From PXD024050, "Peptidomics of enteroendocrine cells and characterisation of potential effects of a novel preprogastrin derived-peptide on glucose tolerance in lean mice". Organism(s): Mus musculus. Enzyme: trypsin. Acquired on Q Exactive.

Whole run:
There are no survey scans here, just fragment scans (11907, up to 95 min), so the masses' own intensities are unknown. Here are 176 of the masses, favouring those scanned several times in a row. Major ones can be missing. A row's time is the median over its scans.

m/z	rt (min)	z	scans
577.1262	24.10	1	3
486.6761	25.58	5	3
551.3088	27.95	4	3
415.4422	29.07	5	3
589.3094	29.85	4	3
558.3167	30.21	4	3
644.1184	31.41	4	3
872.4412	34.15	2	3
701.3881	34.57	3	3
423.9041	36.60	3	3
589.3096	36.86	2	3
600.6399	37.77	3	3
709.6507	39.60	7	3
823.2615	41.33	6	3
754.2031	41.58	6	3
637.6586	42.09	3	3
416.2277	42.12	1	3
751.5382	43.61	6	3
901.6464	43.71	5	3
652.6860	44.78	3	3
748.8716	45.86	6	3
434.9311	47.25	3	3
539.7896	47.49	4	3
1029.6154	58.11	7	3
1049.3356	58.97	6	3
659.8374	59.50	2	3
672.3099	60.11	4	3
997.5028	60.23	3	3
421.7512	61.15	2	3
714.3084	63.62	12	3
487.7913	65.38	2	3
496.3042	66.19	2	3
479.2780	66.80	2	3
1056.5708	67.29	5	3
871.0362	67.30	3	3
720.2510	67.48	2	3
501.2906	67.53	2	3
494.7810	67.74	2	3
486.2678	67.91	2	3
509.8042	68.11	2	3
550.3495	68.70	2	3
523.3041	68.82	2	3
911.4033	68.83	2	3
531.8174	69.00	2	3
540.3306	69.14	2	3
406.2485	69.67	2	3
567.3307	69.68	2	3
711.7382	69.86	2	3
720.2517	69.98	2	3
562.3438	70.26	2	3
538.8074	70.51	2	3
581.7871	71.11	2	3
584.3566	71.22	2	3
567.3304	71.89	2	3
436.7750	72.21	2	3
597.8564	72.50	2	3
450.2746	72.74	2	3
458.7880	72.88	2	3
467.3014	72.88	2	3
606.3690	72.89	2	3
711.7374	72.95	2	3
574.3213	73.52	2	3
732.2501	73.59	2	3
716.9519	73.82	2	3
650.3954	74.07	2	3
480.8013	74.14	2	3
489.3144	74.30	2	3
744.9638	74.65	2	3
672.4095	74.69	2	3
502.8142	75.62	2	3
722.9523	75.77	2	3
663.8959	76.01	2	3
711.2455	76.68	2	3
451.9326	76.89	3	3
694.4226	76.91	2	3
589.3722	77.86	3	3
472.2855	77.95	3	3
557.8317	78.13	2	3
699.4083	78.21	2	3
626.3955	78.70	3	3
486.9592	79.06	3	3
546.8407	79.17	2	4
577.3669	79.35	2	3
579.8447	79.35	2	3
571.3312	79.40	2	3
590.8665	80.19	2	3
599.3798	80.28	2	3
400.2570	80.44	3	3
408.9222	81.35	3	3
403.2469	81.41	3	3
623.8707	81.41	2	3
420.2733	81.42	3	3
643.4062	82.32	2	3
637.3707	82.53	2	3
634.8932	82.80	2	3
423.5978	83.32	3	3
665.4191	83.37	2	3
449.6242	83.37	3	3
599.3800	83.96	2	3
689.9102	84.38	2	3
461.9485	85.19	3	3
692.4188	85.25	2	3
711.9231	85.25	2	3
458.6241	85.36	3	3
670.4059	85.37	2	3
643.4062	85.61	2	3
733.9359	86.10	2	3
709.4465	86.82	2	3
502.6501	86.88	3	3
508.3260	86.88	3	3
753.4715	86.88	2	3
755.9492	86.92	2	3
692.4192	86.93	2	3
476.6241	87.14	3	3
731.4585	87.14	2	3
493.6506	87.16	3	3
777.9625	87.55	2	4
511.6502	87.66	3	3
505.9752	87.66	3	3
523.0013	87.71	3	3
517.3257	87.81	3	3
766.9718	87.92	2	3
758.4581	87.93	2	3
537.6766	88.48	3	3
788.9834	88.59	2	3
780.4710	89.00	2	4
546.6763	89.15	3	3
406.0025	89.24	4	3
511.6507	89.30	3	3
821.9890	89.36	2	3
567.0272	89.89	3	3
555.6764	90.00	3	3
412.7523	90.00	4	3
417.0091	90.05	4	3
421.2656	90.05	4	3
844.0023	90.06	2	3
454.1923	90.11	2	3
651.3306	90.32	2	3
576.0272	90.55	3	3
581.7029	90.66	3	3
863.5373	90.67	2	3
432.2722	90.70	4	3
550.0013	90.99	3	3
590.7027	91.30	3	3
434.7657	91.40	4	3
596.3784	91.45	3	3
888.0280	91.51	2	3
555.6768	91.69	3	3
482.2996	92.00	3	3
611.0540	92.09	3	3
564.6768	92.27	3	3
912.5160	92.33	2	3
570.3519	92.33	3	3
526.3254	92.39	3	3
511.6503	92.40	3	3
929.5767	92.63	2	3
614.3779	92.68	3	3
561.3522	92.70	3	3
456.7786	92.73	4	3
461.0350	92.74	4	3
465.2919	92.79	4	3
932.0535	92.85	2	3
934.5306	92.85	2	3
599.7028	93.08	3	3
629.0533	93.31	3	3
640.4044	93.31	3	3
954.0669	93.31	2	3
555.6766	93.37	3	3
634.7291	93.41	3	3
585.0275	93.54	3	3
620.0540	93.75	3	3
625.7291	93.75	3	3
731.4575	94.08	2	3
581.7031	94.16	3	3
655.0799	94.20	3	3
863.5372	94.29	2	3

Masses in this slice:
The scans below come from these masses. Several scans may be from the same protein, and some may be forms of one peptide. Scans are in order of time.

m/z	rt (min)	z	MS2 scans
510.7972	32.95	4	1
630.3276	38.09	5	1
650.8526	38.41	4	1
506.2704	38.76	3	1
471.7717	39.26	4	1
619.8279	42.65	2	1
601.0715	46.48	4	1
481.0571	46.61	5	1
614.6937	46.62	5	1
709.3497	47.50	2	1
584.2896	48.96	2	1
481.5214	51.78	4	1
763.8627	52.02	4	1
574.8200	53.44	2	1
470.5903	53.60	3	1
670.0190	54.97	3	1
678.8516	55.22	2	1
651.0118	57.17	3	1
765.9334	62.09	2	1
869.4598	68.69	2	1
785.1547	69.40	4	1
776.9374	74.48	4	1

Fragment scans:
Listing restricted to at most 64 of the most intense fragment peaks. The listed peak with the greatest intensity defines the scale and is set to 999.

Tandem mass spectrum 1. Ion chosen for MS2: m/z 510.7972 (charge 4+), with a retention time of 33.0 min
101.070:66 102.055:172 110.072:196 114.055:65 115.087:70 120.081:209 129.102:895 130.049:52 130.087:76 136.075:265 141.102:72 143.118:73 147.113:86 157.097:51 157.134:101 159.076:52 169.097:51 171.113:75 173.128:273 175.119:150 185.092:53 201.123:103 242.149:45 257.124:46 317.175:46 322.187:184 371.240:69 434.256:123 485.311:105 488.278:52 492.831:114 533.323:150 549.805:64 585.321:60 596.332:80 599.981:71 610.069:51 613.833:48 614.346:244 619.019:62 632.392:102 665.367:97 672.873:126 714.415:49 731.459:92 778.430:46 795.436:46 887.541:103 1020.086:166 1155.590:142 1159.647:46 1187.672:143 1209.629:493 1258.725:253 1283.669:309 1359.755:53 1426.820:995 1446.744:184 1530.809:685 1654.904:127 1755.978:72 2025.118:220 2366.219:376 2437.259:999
Peak identities: y1 +R 175.12, y3 +MK 434.26, y4 +V 533.32, y5 +V 632.39, y6 +V 731.46, y8 +GV 887.54, y11 +DGK 1187.67, y12 +A 1258.73, y14 +PA 1426.82, y15²⁺ +E 778.43, y16 +V 1654.90, b5 485.31, b6 +E 614.35, b6-H2O 596.33, b17-NH3²⁺ 795.44, immonium E 102.06
Sequence: KTVGVEPAADGKGVVVVMKR, almost certain, 99%

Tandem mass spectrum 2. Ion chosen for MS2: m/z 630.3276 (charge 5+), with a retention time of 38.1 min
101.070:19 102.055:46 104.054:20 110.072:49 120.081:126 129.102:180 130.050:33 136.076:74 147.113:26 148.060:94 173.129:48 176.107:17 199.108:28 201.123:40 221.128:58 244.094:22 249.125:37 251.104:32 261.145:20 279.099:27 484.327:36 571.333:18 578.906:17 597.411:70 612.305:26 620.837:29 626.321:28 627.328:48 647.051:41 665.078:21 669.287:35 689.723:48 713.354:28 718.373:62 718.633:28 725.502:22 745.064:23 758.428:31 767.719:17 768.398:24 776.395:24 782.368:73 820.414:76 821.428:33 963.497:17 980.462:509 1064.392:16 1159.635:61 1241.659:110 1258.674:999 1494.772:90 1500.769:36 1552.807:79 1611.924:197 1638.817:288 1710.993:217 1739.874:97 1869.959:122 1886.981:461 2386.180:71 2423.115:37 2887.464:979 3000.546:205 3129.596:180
Peak identities: y1 +E 148.06, y2 +L 261.15, y21 2423.12, b4 484.33, b5 +I 597.41, b6 +K 725.50, b14 1611.92, b15 +V 1710.99, b18³⁺ +INE 689.72, b25 2887.46, b26 +L 3000.55, b26²⁺ 1500.77, y1-H2O 130.05, immonium Q 101.07, immonium E 102.06, immonium H 110.07
Sequence: RTLLIKTVETRDGQVINETSQHHDDLE, highly likely, 90%

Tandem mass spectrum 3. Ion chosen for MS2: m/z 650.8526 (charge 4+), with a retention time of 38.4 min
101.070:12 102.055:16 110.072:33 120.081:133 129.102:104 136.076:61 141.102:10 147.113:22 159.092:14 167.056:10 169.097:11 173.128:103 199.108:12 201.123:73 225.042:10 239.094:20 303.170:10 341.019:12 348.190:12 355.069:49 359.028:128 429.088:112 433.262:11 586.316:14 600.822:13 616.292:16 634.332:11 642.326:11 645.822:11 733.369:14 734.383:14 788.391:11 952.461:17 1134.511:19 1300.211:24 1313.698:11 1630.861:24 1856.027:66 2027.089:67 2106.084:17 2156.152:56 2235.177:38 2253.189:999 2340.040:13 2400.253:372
Peak identities: y1 +K 147.11, y15 1630.86, y17 +PK 1856.03, y19 +GN 2027.09, y20 +E 2156.15, y21 +P 2253.19, y22 +F 2400.25, y22⁴⁺ 600.82, b2 +SL 201.12, b3 +F 348.19, y1-H2O 129.10, y7-H2O 734.38, y21-H2O 2235.18, a2 173.13, PT internal 199.11, immonium Q 101.07, immonium E 102.06, immonium F 120.08
Sequence: SLFPEGNPKEASLKRPPTAGTQFK, highly likely, 90%

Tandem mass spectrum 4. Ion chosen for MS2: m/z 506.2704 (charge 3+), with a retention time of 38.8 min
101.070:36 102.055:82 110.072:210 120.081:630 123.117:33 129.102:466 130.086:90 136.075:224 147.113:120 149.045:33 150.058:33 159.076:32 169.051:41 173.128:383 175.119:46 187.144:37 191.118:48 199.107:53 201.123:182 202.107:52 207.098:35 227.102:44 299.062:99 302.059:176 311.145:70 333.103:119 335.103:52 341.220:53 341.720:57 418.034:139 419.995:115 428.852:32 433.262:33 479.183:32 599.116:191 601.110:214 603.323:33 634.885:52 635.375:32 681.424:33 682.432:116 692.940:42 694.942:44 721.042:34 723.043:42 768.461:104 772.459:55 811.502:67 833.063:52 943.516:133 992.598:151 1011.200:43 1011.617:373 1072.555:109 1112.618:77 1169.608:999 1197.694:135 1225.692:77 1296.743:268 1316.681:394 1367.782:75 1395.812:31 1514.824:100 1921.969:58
Compared with scan 3, this peptide measures about 1083.59 Da lighter. Recurring here: that scan's b2 and y1. Moved by the same mass: scan 3's y19 to 943.52 (y9 here), y20 to 1072.56 (y10 here), y21 to 1169.61 (y11 here), y22 to 1316.68 (y12 here).
Peak identities: y1 +K 147.11, y7 772.46, y9 +GN 943.52, y10 +E 1072.56, y11 +P 1169.61, y12 +F 1316.68, b2 +SL 201.12, y1-H2O 129.10, y1-NH3 130.09, a2 173.13, immonium E 102.06, immonium F 120.08
Sequence: SLFPEGNPKEASLK, highly likely, 90%

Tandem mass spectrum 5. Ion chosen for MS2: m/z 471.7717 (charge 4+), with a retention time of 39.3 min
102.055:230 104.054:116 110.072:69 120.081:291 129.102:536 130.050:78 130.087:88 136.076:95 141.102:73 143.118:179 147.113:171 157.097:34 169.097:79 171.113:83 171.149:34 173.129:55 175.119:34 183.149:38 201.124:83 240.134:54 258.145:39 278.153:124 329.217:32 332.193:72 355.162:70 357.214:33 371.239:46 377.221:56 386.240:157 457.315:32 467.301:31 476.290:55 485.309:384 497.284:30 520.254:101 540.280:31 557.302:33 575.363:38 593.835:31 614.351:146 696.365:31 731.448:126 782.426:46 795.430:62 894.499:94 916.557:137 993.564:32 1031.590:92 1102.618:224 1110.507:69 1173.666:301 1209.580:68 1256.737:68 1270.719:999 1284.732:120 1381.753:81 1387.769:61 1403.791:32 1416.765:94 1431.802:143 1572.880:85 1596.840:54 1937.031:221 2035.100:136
Relative to scan 1, the neutral mass is about 156.10 Da lighter. Shared peaks include that scan's b5 and b6. Moved by the same mass: scan 1's y3 to 278.15 (y2 here), y4 to 377.22 (y3 here), y5 to 476.29 (y4 here), y6 to 575.36 (y5 here), y8 to 731.45 (y7 here).
Peak identities: y1 +K 147.11, y2 +M 278.15, y3 +V 377.22, y4 +V 476.29, y5 +V 575.36, y7 +GV 731.45, y9 +GK 916.56, y10 +D 1031.59, y12 +AA 1173.67, y13 +P 1270.72, b3 +KTV 329.22, b4 +G 386.24, b5 +V 485.31, b6 +E 614.35, y1-H2O 129.10, y1-NH3 130.09, y14-H2O 1381.75, b5-H2O 467.30, a5 457.32, PA-CO internal 141.10, VG internal 157.10, PA internal 169.10, TV-CO internal 173.13, TV internal 201.12, PAA internal 240.13, TVG internal 258.15, PAAD internal 355.16, TVGV internal 357.21, PAADGK internal 540.28, immonium E 102.06, immonium M 104.05
Sequence: KTVGVEPAADGKGVVVVMK, almost certain, 99%

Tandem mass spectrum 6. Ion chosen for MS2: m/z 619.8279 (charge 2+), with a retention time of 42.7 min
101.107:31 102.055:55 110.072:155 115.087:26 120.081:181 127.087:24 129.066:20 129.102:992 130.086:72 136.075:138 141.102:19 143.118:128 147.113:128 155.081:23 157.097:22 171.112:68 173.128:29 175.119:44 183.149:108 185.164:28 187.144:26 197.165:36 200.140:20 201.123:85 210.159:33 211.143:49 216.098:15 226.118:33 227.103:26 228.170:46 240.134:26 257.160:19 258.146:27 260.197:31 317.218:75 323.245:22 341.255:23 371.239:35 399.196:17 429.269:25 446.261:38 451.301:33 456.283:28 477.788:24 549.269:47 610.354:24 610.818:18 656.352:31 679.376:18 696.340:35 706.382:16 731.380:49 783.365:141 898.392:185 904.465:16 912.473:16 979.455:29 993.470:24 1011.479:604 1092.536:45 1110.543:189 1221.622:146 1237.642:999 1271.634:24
Peak identities: y1 +K 147.11, y2 +L 260.20, y3 +G 317.22, y4 +E 446.26, y5 +C 549.27, y6 +F 696.34, y7 +S 783.37, y8 +D 898.39, y9 +L 1011.48, y10 +V 1110.54, b2 +KV 228.17, b3 +L 341.26, b4 +D 456.28, b9 979.46, b10 +L 1092.54, y1-H2O 129.10, y1-NH3 130.09, y9-H2O 993.47, b2-H2O 210.16, b2-NH3 211.14, b3-H2O 323.25, a1 101.11, parent-H2O²⁺ 610.82, immonium E 102.06, immonium F 120.08
Sequence: KVLDSFCEGLK, almost certain, 99%

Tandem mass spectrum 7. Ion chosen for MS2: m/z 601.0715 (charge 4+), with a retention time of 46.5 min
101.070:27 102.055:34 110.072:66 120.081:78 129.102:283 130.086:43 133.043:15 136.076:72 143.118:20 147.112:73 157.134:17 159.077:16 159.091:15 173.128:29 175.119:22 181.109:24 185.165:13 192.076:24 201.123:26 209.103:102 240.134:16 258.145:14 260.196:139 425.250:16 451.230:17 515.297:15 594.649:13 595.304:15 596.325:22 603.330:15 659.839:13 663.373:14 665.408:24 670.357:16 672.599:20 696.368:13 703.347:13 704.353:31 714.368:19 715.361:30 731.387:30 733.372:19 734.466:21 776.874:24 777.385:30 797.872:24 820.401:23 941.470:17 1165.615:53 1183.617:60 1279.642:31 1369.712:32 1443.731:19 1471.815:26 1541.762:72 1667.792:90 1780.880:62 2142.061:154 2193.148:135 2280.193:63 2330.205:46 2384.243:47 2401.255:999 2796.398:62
Compared with scan 6, this peptide measures about 1162.62 Da heavier. The peaks in common include scan 6's y1 and y2. Shifted by that mass: that scan's b9 to 2142.06 (b19 here).
Peak identities: y1 +K 147.11, y2 +L 260.20, y5 +LDD 603.33, y6 +Q 731.39, y9²⁺ +GLK 515.30, y11²⁺ +C(+57.02)E 659.84, y12²⁺ +F 733.37, y13²⁺ +S 776.87, y14 +D 1667.79, y15 +L 1780.88, y19 2193.15, y20 +H 2330.21, y20²⁺ 1165.62, b2 +AH 209.10, b7 734.47, b8²⁺ +D 425.25, b19 2142.06, y1-H2O 129.10, y1-NH3 130.09, y6-NH3 714.37, a2 181.11, parent 2401.26, immonium Q 101.07, immonium E 102.06, immonium H 110.07, immonium F 120.08, immonium C(cam) 133.04
Sequence: AHGKKVLDSFC(+57.02)EGLKQLDDLK, almost certain, 99%

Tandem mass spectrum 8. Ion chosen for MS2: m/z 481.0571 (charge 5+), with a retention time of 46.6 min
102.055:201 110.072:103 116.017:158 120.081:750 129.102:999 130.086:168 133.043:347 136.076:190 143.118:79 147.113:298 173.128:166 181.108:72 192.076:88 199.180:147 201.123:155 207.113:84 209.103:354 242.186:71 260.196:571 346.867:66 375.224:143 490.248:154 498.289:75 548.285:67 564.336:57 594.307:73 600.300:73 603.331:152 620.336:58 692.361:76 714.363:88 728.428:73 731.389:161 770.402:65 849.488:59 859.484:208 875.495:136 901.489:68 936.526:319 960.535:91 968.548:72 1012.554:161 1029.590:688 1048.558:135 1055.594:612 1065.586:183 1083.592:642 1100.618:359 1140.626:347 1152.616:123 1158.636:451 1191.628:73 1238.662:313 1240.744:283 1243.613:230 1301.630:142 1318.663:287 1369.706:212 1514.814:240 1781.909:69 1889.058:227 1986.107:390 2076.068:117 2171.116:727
Same neutral mass as scan 7, in a different charge state and at about the same time. The peaks in common include scan 7's b2, y1, y2, y5 and y6.
Peak identities: y1 +K 147.11, y2 +L 260.20, y3 +D 375.22, y4 +D 490.25, y5 +L 603.33, y6 +Q 731.39, y7 +K 859.48, y9 +GL 1029.59, y10 +E 1158.64, y11 +C(+57.02) 1318.66, b2 +AH 209.10, b8 849.49, b9 +S 936.53, b10 +F 1083.59, b11 +C(+57.02) 1243.61, y1-H2O 129.10, y1-NH3 130.09, y2-H2O 242.19, y6-NH3 714.36, y9-NH3 1012.55, y10-H2O 1140.63, y11-NH3 1301.63, b10-H2O 1065.59, b16-NH3 1781.91, a2 181.11, a10 1055.59, immonium E 102.06, immonium H 110.07, immonium F 120.08, immonium C(cam) 133.04
Sequence: AHGKKVLDSFC(+57.02)EGLKQLDDLK, almost certain, 99%

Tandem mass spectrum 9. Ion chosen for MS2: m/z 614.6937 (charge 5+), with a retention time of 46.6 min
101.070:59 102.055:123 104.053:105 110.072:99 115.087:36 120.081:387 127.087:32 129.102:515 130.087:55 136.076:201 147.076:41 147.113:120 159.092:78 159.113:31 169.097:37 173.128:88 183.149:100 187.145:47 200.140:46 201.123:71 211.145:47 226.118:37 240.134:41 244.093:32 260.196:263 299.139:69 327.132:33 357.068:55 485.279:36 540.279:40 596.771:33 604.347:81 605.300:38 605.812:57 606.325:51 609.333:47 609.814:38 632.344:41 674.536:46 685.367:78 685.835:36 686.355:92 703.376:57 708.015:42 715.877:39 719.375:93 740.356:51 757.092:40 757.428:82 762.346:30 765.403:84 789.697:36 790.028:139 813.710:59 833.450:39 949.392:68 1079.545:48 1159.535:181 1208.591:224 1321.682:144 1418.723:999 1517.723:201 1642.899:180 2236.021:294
Peak identities: y1 +K 147.11, y2 +L 260.20, y9 1079.55, y9²⁺ 540.28, y10 +E 1208.59, y11 +I 1321.68, y12 +P 1418.72, y19 2236.02, y20³⁺ +M 789.70, b4 485.28, b5 +F 632.34, b6 +A 703.38, y1-H2O 129.10, y1-NH3 130.09, b2-NH3 240.13, b2-H2O²⁺ 120.08, b6-H2O 685.37, b6-NH3 686.36, a1 101.07, a5 604.35, PI-CO internal 183.15, PI internal 211.15, EN internal 244.09, immonium E 102.06, immonium M 104.05, immonium Y 136.08
Sequence: QKDIFAMDDKSENEPIENEAARYDLK, highly likely, 90%

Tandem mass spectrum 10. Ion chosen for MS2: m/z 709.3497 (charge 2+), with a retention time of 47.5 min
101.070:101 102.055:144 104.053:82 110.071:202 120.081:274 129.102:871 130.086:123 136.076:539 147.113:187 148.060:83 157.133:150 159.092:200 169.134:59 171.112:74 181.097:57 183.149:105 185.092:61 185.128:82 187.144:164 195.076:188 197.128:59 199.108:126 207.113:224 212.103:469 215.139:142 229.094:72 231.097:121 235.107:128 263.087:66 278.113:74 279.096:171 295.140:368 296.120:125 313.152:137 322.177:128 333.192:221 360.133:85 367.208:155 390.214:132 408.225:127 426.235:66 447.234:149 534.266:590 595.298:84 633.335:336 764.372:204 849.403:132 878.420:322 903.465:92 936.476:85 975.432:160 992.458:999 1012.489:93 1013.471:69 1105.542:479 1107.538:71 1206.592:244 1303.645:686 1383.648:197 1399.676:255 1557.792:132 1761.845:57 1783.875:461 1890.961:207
Peak identities: y1 +K 147.11, y2 +W 333.19, y3 +N 447.23, y4 +S 534.27, y5 +V 633.34, y6 +M 764.37, y7 +N 878.42, y8 +N 992.46, y9 +I 1105.54, y10 +T 1206.59, y11 +P 1303.65, b2 +NP 212.10, b3 +T 313.15, b4 +I 426.24, y1-H2O 129.10, y1-NH3 130.09, y8-NH3 975.43, b2-NH3 195.08, b3-H2O 295.14, b3-NH3 296.12, b4-H2O 408.23, PT-CO internal 171.11, PT-H2O internal 181.10, TI-CO internal 187.14, TI-H2O internal 197.13, PT internal 199.11, TI internal 215.14, NN internal 229.09, NNM internal 360.13, immonium M 104.05, immonium W 159.09
Sequence: NPTINNMVSNWK, almost certain, 99%

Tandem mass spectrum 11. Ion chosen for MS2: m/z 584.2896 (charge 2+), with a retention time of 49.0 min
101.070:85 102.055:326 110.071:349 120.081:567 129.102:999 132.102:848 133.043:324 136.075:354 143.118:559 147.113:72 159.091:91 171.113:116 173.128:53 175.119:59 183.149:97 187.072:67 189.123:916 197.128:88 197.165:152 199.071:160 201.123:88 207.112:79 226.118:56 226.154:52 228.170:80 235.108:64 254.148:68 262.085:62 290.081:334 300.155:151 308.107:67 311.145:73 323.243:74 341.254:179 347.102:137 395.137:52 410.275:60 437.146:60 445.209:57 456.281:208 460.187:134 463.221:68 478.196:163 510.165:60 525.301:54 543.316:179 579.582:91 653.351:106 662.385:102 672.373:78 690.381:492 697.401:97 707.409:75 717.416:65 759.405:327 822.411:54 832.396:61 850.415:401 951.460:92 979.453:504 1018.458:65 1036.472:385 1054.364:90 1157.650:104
Against scan 6, this peptide measures about 71.08 Da lighter. Recurring here: scan 6's b2, b3 and b4. Shifted by that mass: scan 6's y2 to 189.12, y5 to 478.20 (y4 here).
Peak identities: y1 +L 132.10, y2 +G 189.12, y4 +C(+57.02)E 478.20, b2 +KV 228.17, b3 +L 341.25, b4 +D 456.28, b5 +S 543.32, b6 +F 690.38, b7 +C(+57.02) 850.42, b8 +E 979.45, b9 +G 1036.47, y2-H2O 171.11, y3-H2O 300.16, y4-H2O 460.19, b3-H2O 323.24, b5-H2O 525.30, b6-H2O 672.37, b7-H2O 832.40, b9-H2O 1018.46, a6 662.39, a7 822.41, a8 951.46, EG internal 187.07, SF-CO internal 207.11, SF internal 235.11, C(+57.02)E-CO internal 262.09, C(+57.02)E internal 290.08, FC(+57.02) internal 308.11, C(+57.02)EG internal 347.10, SFC(+57.02) internal 395.14, FC(+57.02)E internal 437.15, LDSF internal 463.22, DSFC(+57.02) internal 510.17, immonium E 102.06, immonium F 120.08, immonium C(cam) 133.04
Sequence: KVLDSFC(+57.02)EGL, almost certain, 99%

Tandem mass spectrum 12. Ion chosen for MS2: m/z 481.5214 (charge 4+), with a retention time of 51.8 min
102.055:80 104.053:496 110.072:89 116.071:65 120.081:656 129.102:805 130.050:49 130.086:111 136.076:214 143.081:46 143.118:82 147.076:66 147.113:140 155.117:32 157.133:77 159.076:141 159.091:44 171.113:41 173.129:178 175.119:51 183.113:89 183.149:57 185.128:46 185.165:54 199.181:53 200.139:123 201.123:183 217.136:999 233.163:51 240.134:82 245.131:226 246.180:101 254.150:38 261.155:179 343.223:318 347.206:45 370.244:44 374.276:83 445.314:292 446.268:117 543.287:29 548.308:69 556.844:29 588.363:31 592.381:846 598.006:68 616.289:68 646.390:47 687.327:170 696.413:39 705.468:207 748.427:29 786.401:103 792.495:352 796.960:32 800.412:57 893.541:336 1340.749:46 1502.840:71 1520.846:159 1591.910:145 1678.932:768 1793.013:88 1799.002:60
Peak identities: y1 +K 147.11, y2 +V 246.18, y3 +K 374.28, y4 +A 445.31, y5 +F 592.38, y6 +L 705.47, y7 +S 792.50, y8 +T 893.54, y13²⁺ 696.41, y14 +E 1520.85, y15 +A 1591.91, y16 +S 1678.93, y17³⁺ +L 598.01, b2 +ML 245.13, y1-H2O 129.10, y1-NH3 130.09, y14-H2O 1502.84, a2 217.14, AA internal 143.08, AV-CO internal 143.12, SA internal 159.08, AV internal 171.11, LS-CO internal 173.13, LS-H2O internal 183.11, KA internal 200.14, LS internal 201.12, FAK internal 347.21, KAAV internal 370.24, immonium E 102.06, immonium M 104.05, immonium F 120.08
Sequence: MLSAEEKAAVTSLFAKVK, almost certain, 99%

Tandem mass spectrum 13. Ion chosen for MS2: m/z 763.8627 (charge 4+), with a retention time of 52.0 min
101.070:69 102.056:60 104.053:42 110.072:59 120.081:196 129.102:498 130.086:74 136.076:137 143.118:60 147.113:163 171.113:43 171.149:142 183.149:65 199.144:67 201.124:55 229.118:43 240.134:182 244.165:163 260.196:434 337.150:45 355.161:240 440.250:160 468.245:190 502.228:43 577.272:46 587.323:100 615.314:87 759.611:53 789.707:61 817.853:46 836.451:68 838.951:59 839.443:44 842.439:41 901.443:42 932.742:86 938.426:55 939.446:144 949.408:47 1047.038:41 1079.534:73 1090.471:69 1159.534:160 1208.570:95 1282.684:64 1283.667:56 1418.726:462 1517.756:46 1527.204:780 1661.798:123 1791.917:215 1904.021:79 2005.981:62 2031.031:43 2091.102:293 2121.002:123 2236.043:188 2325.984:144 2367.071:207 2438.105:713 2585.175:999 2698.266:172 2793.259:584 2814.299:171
Against scan 9, this peptide measures about 17.01 Da lighter. The peaks in common include scan 9's y1, y2, y12 and y19.
Peak identities: y1 +K 147.11, y2 +L 260.20, y12 1418.73, y14 +NE 1661.80, y16²⁺ +SE 939.45, y17 +K 2005.98, y18 +D 2121.00, y19 +D 2236.04, y20 +M 2367.07, y21 +A 2438.11, y22 +F 2585.18, y23 +I 2698.27, y24³⁺ +D 938.43, b2 +(-17.03)-QK 240.13, b3 +D 355.16, b4 +I 468.25, b5 +F 615.31, b14²⁺ 817.85, y1-H2O 129.10, y1-NH3 130.09, b3-H2O 337.15, a4 440.25, parent-NH3⁴⁺ 759.61, DI-CO internal 201.12, DI internal 229.12, immonium Q 101.07, immonium E 102.06, immonium M 104.05, immonium F 120.08, immonium Y 136.08
Sequence: (-17.03)-QKDIFAMDDKSENEPIENEAARYDLK, almost certain, 99%

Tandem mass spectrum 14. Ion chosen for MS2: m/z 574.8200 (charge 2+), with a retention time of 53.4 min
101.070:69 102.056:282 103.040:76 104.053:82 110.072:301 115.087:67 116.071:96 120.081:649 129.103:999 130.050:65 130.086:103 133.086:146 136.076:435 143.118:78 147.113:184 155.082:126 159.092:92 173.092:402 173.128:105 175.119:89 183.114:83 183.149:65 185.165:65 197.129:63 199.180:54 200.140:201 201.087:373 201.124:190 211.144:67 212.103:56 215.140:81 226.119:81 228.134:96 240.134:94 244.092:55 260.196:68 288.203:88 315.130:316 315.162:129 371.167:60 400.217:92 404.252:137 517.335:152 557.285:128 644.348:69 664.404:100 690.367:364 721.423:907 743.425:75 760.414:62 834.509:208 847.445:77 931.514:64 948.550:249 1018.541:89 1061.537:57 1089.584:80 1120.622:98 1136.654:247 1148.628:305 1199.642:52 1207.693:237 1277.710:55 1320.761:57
Peak identities: y1 +K 147.11, y2 +L 260.20, y4 +GS 404.25, y5 +L 517.34, y6 +F 664.40, y7 +G 721.42, y8 +L 834.51, y9 +N 948.55, b2 +AE 201.09, b3 +N 315.13, y1-H2O 129.10, y1-NH3 130.09, a2 173.09, parent 1148.63, immonium E 102.06, immonium F 120.08
Sequence: AENLGFLGSLK, almost certain, 99%

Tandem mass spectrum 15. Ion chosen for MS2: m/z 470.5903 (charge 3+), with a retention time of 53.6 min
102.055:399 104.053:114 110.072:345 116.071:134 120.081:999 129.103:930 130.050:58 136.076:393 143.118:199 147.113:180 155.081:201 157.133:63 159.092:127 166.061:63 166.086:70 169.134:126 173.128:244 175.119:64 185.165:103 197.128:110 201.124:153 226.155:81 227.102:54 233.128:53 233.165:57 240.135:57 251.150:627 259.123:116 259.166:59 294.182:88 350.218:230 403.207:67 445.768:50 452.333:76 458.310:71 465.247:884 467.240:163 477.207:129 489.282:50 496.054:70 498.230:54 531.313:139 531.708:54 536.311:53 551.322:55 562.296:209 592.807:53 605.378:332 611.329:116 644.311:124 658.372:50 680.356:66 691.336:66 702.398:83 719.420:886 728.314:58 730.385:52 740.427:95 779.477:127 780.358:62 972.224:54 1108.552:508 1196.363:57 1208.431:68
Peak identities: y4 458.31, y5 +F 605.38, y6 +N 719.42, b2 +LH 251.15, b3 +V 350.22, b4 +D 465.25, b4²⁺ 233.13, b5 +P 562.30, b6 +E 691.34, b9 +NFR 1108.55, b10²⁺ +L 611.33, y6-NH3 702.40, PE internal 227.10, PENFR internal 644.31, immonium E 102.06, immonium H 110.07, immonium F 120.08
Sequence: LHVDPENFRLLG, almost certain, 99%

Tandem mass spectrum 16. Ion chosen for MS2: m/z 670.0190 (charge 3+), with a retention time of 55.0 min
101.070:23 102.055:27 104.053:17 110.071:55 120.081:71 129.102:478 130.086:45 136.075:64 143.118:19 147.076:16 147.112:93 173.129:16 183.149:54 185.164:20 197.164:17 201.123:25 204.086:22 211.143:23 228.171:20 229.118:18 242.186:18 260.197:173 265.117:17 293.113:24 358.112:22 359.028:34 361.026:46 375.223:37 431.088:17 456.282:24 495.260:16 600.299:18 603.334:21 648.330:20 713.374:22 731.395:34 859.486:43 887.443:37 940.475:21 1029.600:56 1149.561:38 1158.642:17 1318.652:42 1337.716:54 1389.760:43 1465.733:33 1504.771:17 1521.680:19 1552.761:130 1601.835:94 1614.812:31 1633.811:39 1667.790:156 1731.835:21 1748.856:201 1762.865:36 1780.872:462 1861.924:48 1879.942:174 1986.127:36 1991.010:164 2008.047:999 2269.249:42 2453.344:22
Relative to scan 8, the neutral mass is about 393.21 Da lighter. Shared peaks include that scan's y2, y3, y5, y6, y7, y9, y10 and y11. Moved by the same mass: that scan's b8 to 456.28 (b4 here).
Peak identities: y1 +K 147.11, y2 +L 260.20, y3 +D 375.22, y5 +LD 603.33, y6 +Q 731.40, y7 +K 859.49, y9 +GL 1029.60, y10 +E 1158.64, y11 +C(+57.02) 1318.65, y12 +F 1465.73, y13 +S 1552.76, y14 +D 1667.79, y15 +L 1780.87, y16 +V 1879.94, y16²⁺ 940.48, b2 +KV 228.17, b4 +LD 456.28, b10 1149.56, b14 1633.81, b15 +D 1748.86, b16 +L 1861.92, y1-H2O 129.10, y1-NH3 130.09, y2-H2O 242.19, y6-H2O 713.37, y15-H2O 1762.87, b2-NH3 211.14, b15-NH3 1731.84, parent 2008.05, LD-CO internal 201.12, LD internal 229.12, immonium Q 101.07, immonium E 102.06, immonium F 120.08
Sequence: KVLDSFC(+57.02)EGLKQLDDLK, almost certain, 99%

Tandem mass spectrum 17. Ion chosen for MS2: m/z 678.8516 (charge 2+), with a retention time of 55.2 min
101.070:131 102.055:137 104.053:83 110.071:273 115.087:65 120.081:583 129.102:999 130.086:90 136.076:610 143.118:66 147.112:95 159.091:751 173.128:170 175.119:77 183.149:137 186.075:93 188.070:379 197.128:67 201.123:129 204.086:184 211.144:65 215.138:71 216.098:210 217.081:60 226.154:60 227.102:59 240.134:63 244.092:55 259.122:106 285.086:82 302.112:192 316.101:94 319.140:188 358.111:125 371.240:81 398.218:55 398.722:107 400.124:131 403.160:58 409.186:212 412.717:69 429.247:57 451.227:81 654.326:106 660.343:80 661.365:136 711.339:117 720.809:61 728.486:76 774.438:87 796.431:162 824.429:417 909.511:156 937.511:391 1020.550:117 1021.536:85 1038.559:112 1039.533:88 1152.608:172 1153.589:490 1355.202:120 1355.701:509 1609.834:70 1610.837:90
Peak identities: none made
Sequence: no confident match

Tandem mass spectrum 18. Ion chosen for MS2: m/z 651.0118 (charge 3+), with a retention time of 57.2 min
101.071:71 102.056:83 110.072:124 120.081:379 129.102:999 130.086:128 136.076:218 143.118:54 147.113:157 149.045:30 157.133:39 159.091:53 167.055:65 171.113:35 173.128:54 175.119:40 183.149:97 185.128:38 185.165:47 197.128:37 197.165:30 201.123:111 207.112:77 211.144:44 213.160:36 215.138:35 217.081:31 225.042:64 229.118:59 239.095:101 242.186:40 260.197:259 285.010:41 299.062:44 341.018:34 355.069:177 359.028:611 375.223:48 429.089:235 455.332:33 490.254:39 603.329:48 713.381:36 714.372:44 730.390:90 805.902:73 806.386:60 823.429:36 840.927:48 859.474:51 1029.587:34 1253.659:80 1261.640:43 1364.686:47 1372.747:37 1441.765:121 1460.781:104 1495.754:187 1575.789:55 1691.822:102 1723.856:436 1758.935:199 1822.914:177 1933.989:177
Relative to scan 16, the neutral mass is about 57.02 Da lighter. Recurring here: that scan's y1, y2, y3, y5, y7 and y9. Moved by the same mass: scan 16's b15 to 1691.82, y11 to 1261.64, y13 to 1495.75, y15 to 1723.86, y16 to 1822.91.
Peak identities: y1 +K 147.11, y2 +L 260.20, y3 +D 375.22, y4 +D 490.25, y5 +L 603.33, y7 +KQ 859.47, y9 +GL 1029.59, y11 +CE 1261.64, y13 +SF 1495.75, y14²⁺ +D 805.90, y15 +L 1723.86, y16 +V 1822.91, b15 1691.82, y1-H2O 129.10, y1-NH3 130.09, y2-H2O 242.19, y6-H2O 713.38, y6-NH3 714.37, b2-NH3 211.14, immonium Q 101.07, immonium E 102.06, immonium F 120.08
Sequence: KVLDSFCEGLKQLDDLK, almost certain, 99%

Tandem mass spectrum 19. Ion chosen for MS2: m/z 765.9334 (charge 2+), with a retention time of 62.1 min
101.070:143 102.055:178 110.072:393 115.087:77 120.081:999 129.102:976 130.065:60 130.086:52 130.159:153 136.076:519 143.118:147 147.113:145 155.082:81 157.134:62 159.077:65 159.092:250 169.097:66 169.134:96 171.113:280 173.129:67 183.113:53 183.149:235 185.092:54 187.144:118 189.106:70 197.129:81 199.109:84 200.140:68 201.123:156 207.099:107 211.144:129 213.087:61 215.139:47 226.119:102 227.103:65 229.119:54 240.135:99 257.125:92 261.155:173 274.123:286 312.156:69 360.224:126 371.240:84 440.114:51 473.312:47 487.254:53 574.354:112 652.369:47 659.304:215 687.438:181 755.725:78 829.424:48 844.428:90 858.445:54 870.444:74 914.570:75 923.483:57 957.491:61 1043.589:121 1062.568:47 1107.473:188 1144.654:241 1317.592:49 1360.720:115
Peak identities: y1 +K 147.11, y2 +N 261.16, y3 +V 360.22, y4 +L 473.31, y5 +T 574.35, y6 +L 687.44, y8 +QV 914.57, y9 +E 1043.59, y10 +T 1144.65, b2 +VA 171.11, b3 +C 274.12, b8 844.43, b9 +L 957.49, y1-H2O 129.10, y1-NH3 130.09, a2 143.12, immonium Q 101.07, immonium E 102.06
Sequence: VACITEQVLTLVNK, almost certain, 99%

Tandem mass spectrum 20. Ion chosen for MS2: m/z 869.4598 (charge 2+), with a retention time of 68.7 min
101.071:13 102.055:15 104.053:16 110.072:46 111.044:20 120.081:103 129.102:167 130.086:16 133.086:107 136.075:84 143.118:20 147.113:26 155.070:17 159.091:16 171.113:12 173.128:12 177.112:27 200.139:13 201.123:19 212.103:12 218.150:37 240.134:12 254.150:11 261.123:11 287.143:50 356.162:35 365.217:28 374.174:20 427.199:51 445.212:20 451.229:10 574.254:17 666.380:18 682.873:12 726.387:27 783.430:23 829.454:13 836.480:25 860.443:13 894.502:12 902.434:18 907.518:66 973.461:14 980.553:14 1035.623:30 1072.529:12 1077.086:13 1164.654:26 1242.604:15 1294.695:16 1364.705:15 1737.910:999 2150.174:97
Peak identities: y1 +K 147.11, y2 +A 218.15, y3 +F 365.22, y6 +TSL 666.38, y8 +AV 836.48, y9 +A 907.52, y10 +K 1035.62, y11 +E 1164.65, y13²⁺ +AE 682.87, y14²⁺ +S 726.39, b2 +(+42.01)-ML 287.14, b3 +S 374.17, b4 +A 445.21, b5 +E 574.25, b8 +EKA 902.43, b9 +A 973.46, b10 +V 1072.53, y1-H2O 129.10, y1-NH3 130.09, y2-H2O 200.14, y2-NH3 201.12, b3-H2O 356.16, b4-H2O 427.20, b12-H2O 1242.60, parent-H2O²⁺ 860.44, parent 1737.91, immonium E 102.06, immonium M 104.05, immonium F 120.08
Sequence: (+42.01)-MLSAEEKAAVTSLFAK, almost certain, 99%

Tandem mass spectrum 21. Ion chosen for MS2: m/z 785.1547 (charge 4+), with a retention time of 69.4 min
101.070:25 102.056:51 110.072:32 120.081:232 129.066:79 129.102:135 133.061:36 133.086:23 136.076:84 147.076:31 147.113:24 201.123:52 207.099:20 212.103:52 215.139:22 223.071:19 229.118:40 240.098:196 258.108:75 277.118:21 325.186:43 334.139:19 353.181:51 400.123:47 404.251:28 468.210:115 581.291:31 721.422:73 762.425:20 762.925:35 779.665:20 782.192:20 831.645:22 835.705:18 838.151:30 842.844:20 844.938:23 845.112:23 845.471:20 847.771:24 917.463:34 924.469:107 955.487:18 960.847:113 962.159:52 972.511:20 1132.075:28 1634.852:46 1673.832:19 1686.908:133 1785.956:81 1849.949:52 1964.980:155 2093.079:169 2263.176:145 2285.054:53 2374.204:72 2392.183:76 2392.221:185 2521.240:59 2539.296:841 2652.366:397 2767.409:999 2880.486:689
Compared with scan 14, the neutral mass is about 1988.96 Da heavier. Recurring here: that scan's y1, y4 and y7.
Peak identities: y1 +K 147.11, y4 +GSL 404.25, y7 +GFL 721.42, y15 1634.85, y17 +SQ 1849.95, y18 +D 1964.98, y19 +K 2093.08, y21 +GI 2263.18, y22 +E 2392.22, y23 +F 2539.30, y24 +I 2652.37, y25 +D 2767.41, y26 +I 2880.49, y26³⁺ 960.85, b2 +EQ 258.11, y1-H2O 129.10, y22-H2O 2374.20, b2-H2O 240.10, b3-H2O 353.18, b4-H2O 468.21, b5-H2O 581.29, a1 102.06, SL internal 201.12, ID internal 229.12, FE internal 277.12, FEG internal 334.14, immonium Q 101.07, immonium F 120.08
Sequence: EQIDIFEGIKDSQAQRMAENLGFLGSLK, highly likely, 90%

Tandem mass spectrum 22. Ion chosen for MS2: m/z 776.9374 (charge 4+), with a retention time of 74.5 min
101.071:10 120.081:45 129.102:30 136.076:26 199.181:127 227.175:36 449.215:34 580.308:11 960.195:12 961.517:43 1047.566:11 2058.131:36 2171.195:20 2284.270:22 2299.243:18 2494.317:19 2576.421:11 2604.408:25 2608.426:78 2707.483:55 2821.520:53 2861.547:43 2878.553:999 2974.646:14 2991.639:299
Peak identities: y5 580.31, y23 2608.43, y24 +V 2707.48, y25 +N 2821.52, y26 +G 2878.55, y26³⁺ 960.20, y27 +L 2991.64, b2 +LL 227.18, b21 2284.27, y1-H2O 129.10, y26-NH3 2861.55, y27-NH3 2974.65, a2 199.18, immonium Q 101.07, immonium F 120.08
Sequence: LLGNVLVVVLARRFGSEFSPELQASFQK, highly likely, 90%

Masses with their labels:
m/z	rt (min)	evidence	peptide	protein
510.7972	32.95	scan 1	KTVGVEPAADGKGVVVVMKR	Rpl28
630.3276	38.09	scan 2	RTLLIKTVETRDGQVINETSQHHDDLE	Vim
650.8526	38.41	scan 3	SLFPEGNPKEASLKRPPTAGTQFK	Myo1a
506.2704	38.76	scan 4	SLFPEGNPKEASLK	Myo1a
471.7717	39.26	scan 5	KTVGVEPAADGKGVVVVMK	Rpl28
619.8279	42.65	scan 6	KVLDSFCEGLK	Hemoglobin fetal subunit beta (P02081) of Bos taurus (or a close relative), a contaminant
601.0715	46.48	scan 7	AHGKKVLDSFC(+57.02)EGLKQLDDLK	Hemoglobin fetal subunit beta (P02081) of Bos taurus (or a close relative), a contaminant
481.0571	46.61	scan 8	AHGKKVLDSFC(+57.02)EGLKQLDDLK	Hemoglobin fetal subunit beta (P02081) of Bos taurus (or a close relative), a contaminant
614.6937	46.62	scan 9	QKDIFAMDDKSENEPIENEAARYDLK	Suclg2
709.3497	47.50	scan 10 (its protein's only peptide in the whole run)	NPTINNMVSNWK	Tm4sf20 (rests on one peptide)
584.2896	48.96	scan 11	KVLDSFC(+57.02)EGL	Hemoglobin fetal subunit beta (P02081) of Bos taurus (or a close relative), a contaminant
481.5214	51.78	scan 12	MLSAEEKAAVTSLFAKVK	Hemoglobin fetal subunit beta (P02081) of Bos taurus (or a close relative), a contaminant
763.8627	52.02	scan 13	(-17.03)-QKDIFAMDDKSENEPIENEAARYDLK	Suclg2
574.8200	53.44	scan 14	AENLGFLGSLK	Suclg2
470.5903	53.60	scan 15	LHVDPENFRLLG	Hemoglobin fetal subunit beta (P02081) of Bos taurus (or a close relative), a contaminant
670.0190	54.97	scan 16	KVLDSFC(+57.02)EGLKQLDDLK	Hemoglobin fetal subunit beta (P02081) of Bos taurus (or a close relative), a contaminant
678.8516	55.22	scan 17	unlabelled	-
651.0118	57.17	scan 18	KVLDSFCEGLKQLDDLK	Hemoglobin fetal subunit beta (P02081) of Bos taurus (or a close relative), a contaminant
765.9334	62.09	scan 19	VACITEQVLTLVNK	Rpn1
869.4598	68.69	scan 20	(+42.01)-MLSAEEKAAVTSLFAK	Hemoglobin fetal subunit beta (P02081) of Bos taurus (or a close relative), a contaminant
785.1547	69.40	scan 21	EQIDIFEGIKDSQAQRMAENLGFLGSLK	Suclg2
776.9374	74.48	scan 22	LLGNVLVVVLARRFGSEFSPELQASFQK	Hemoglobin fetal subunit beta (P02081) of Bos taurus (or a close relative), a contaminant

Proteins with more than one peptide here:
- Scans 1 and 5: 2 peptides of Large ribosomal subunit protein eL28 (Rpl28, P41105). These scans cover residues 47-66 of its 137 residues.
- Scans 3 and 4: 2 peptides of Unconventional myosin-Ia (Myo1a, O88329). These scans cover residues 545-568 of its 1043 residues.
- Scans 6, 7, 8, 11, 12, 15, 16, 18, 20 and 22: 8 peptides of Hemoglobin fetal subunit beta (P02081, Bos taurus), a common contaminant. These scans cover residues 1-18, 61-81 and 95-131 of its 145 residues. 1 of the peptides could also come from a close relative.
- Scans 9, 13, 14 and 21: 3 peptides of Succinate--CoA ligase [GDP-forming] subunit beta, mitochondrial (Suclg2, Q9Z2I8). These scans cover residues 192-219 and 271-296 of its 433 residues.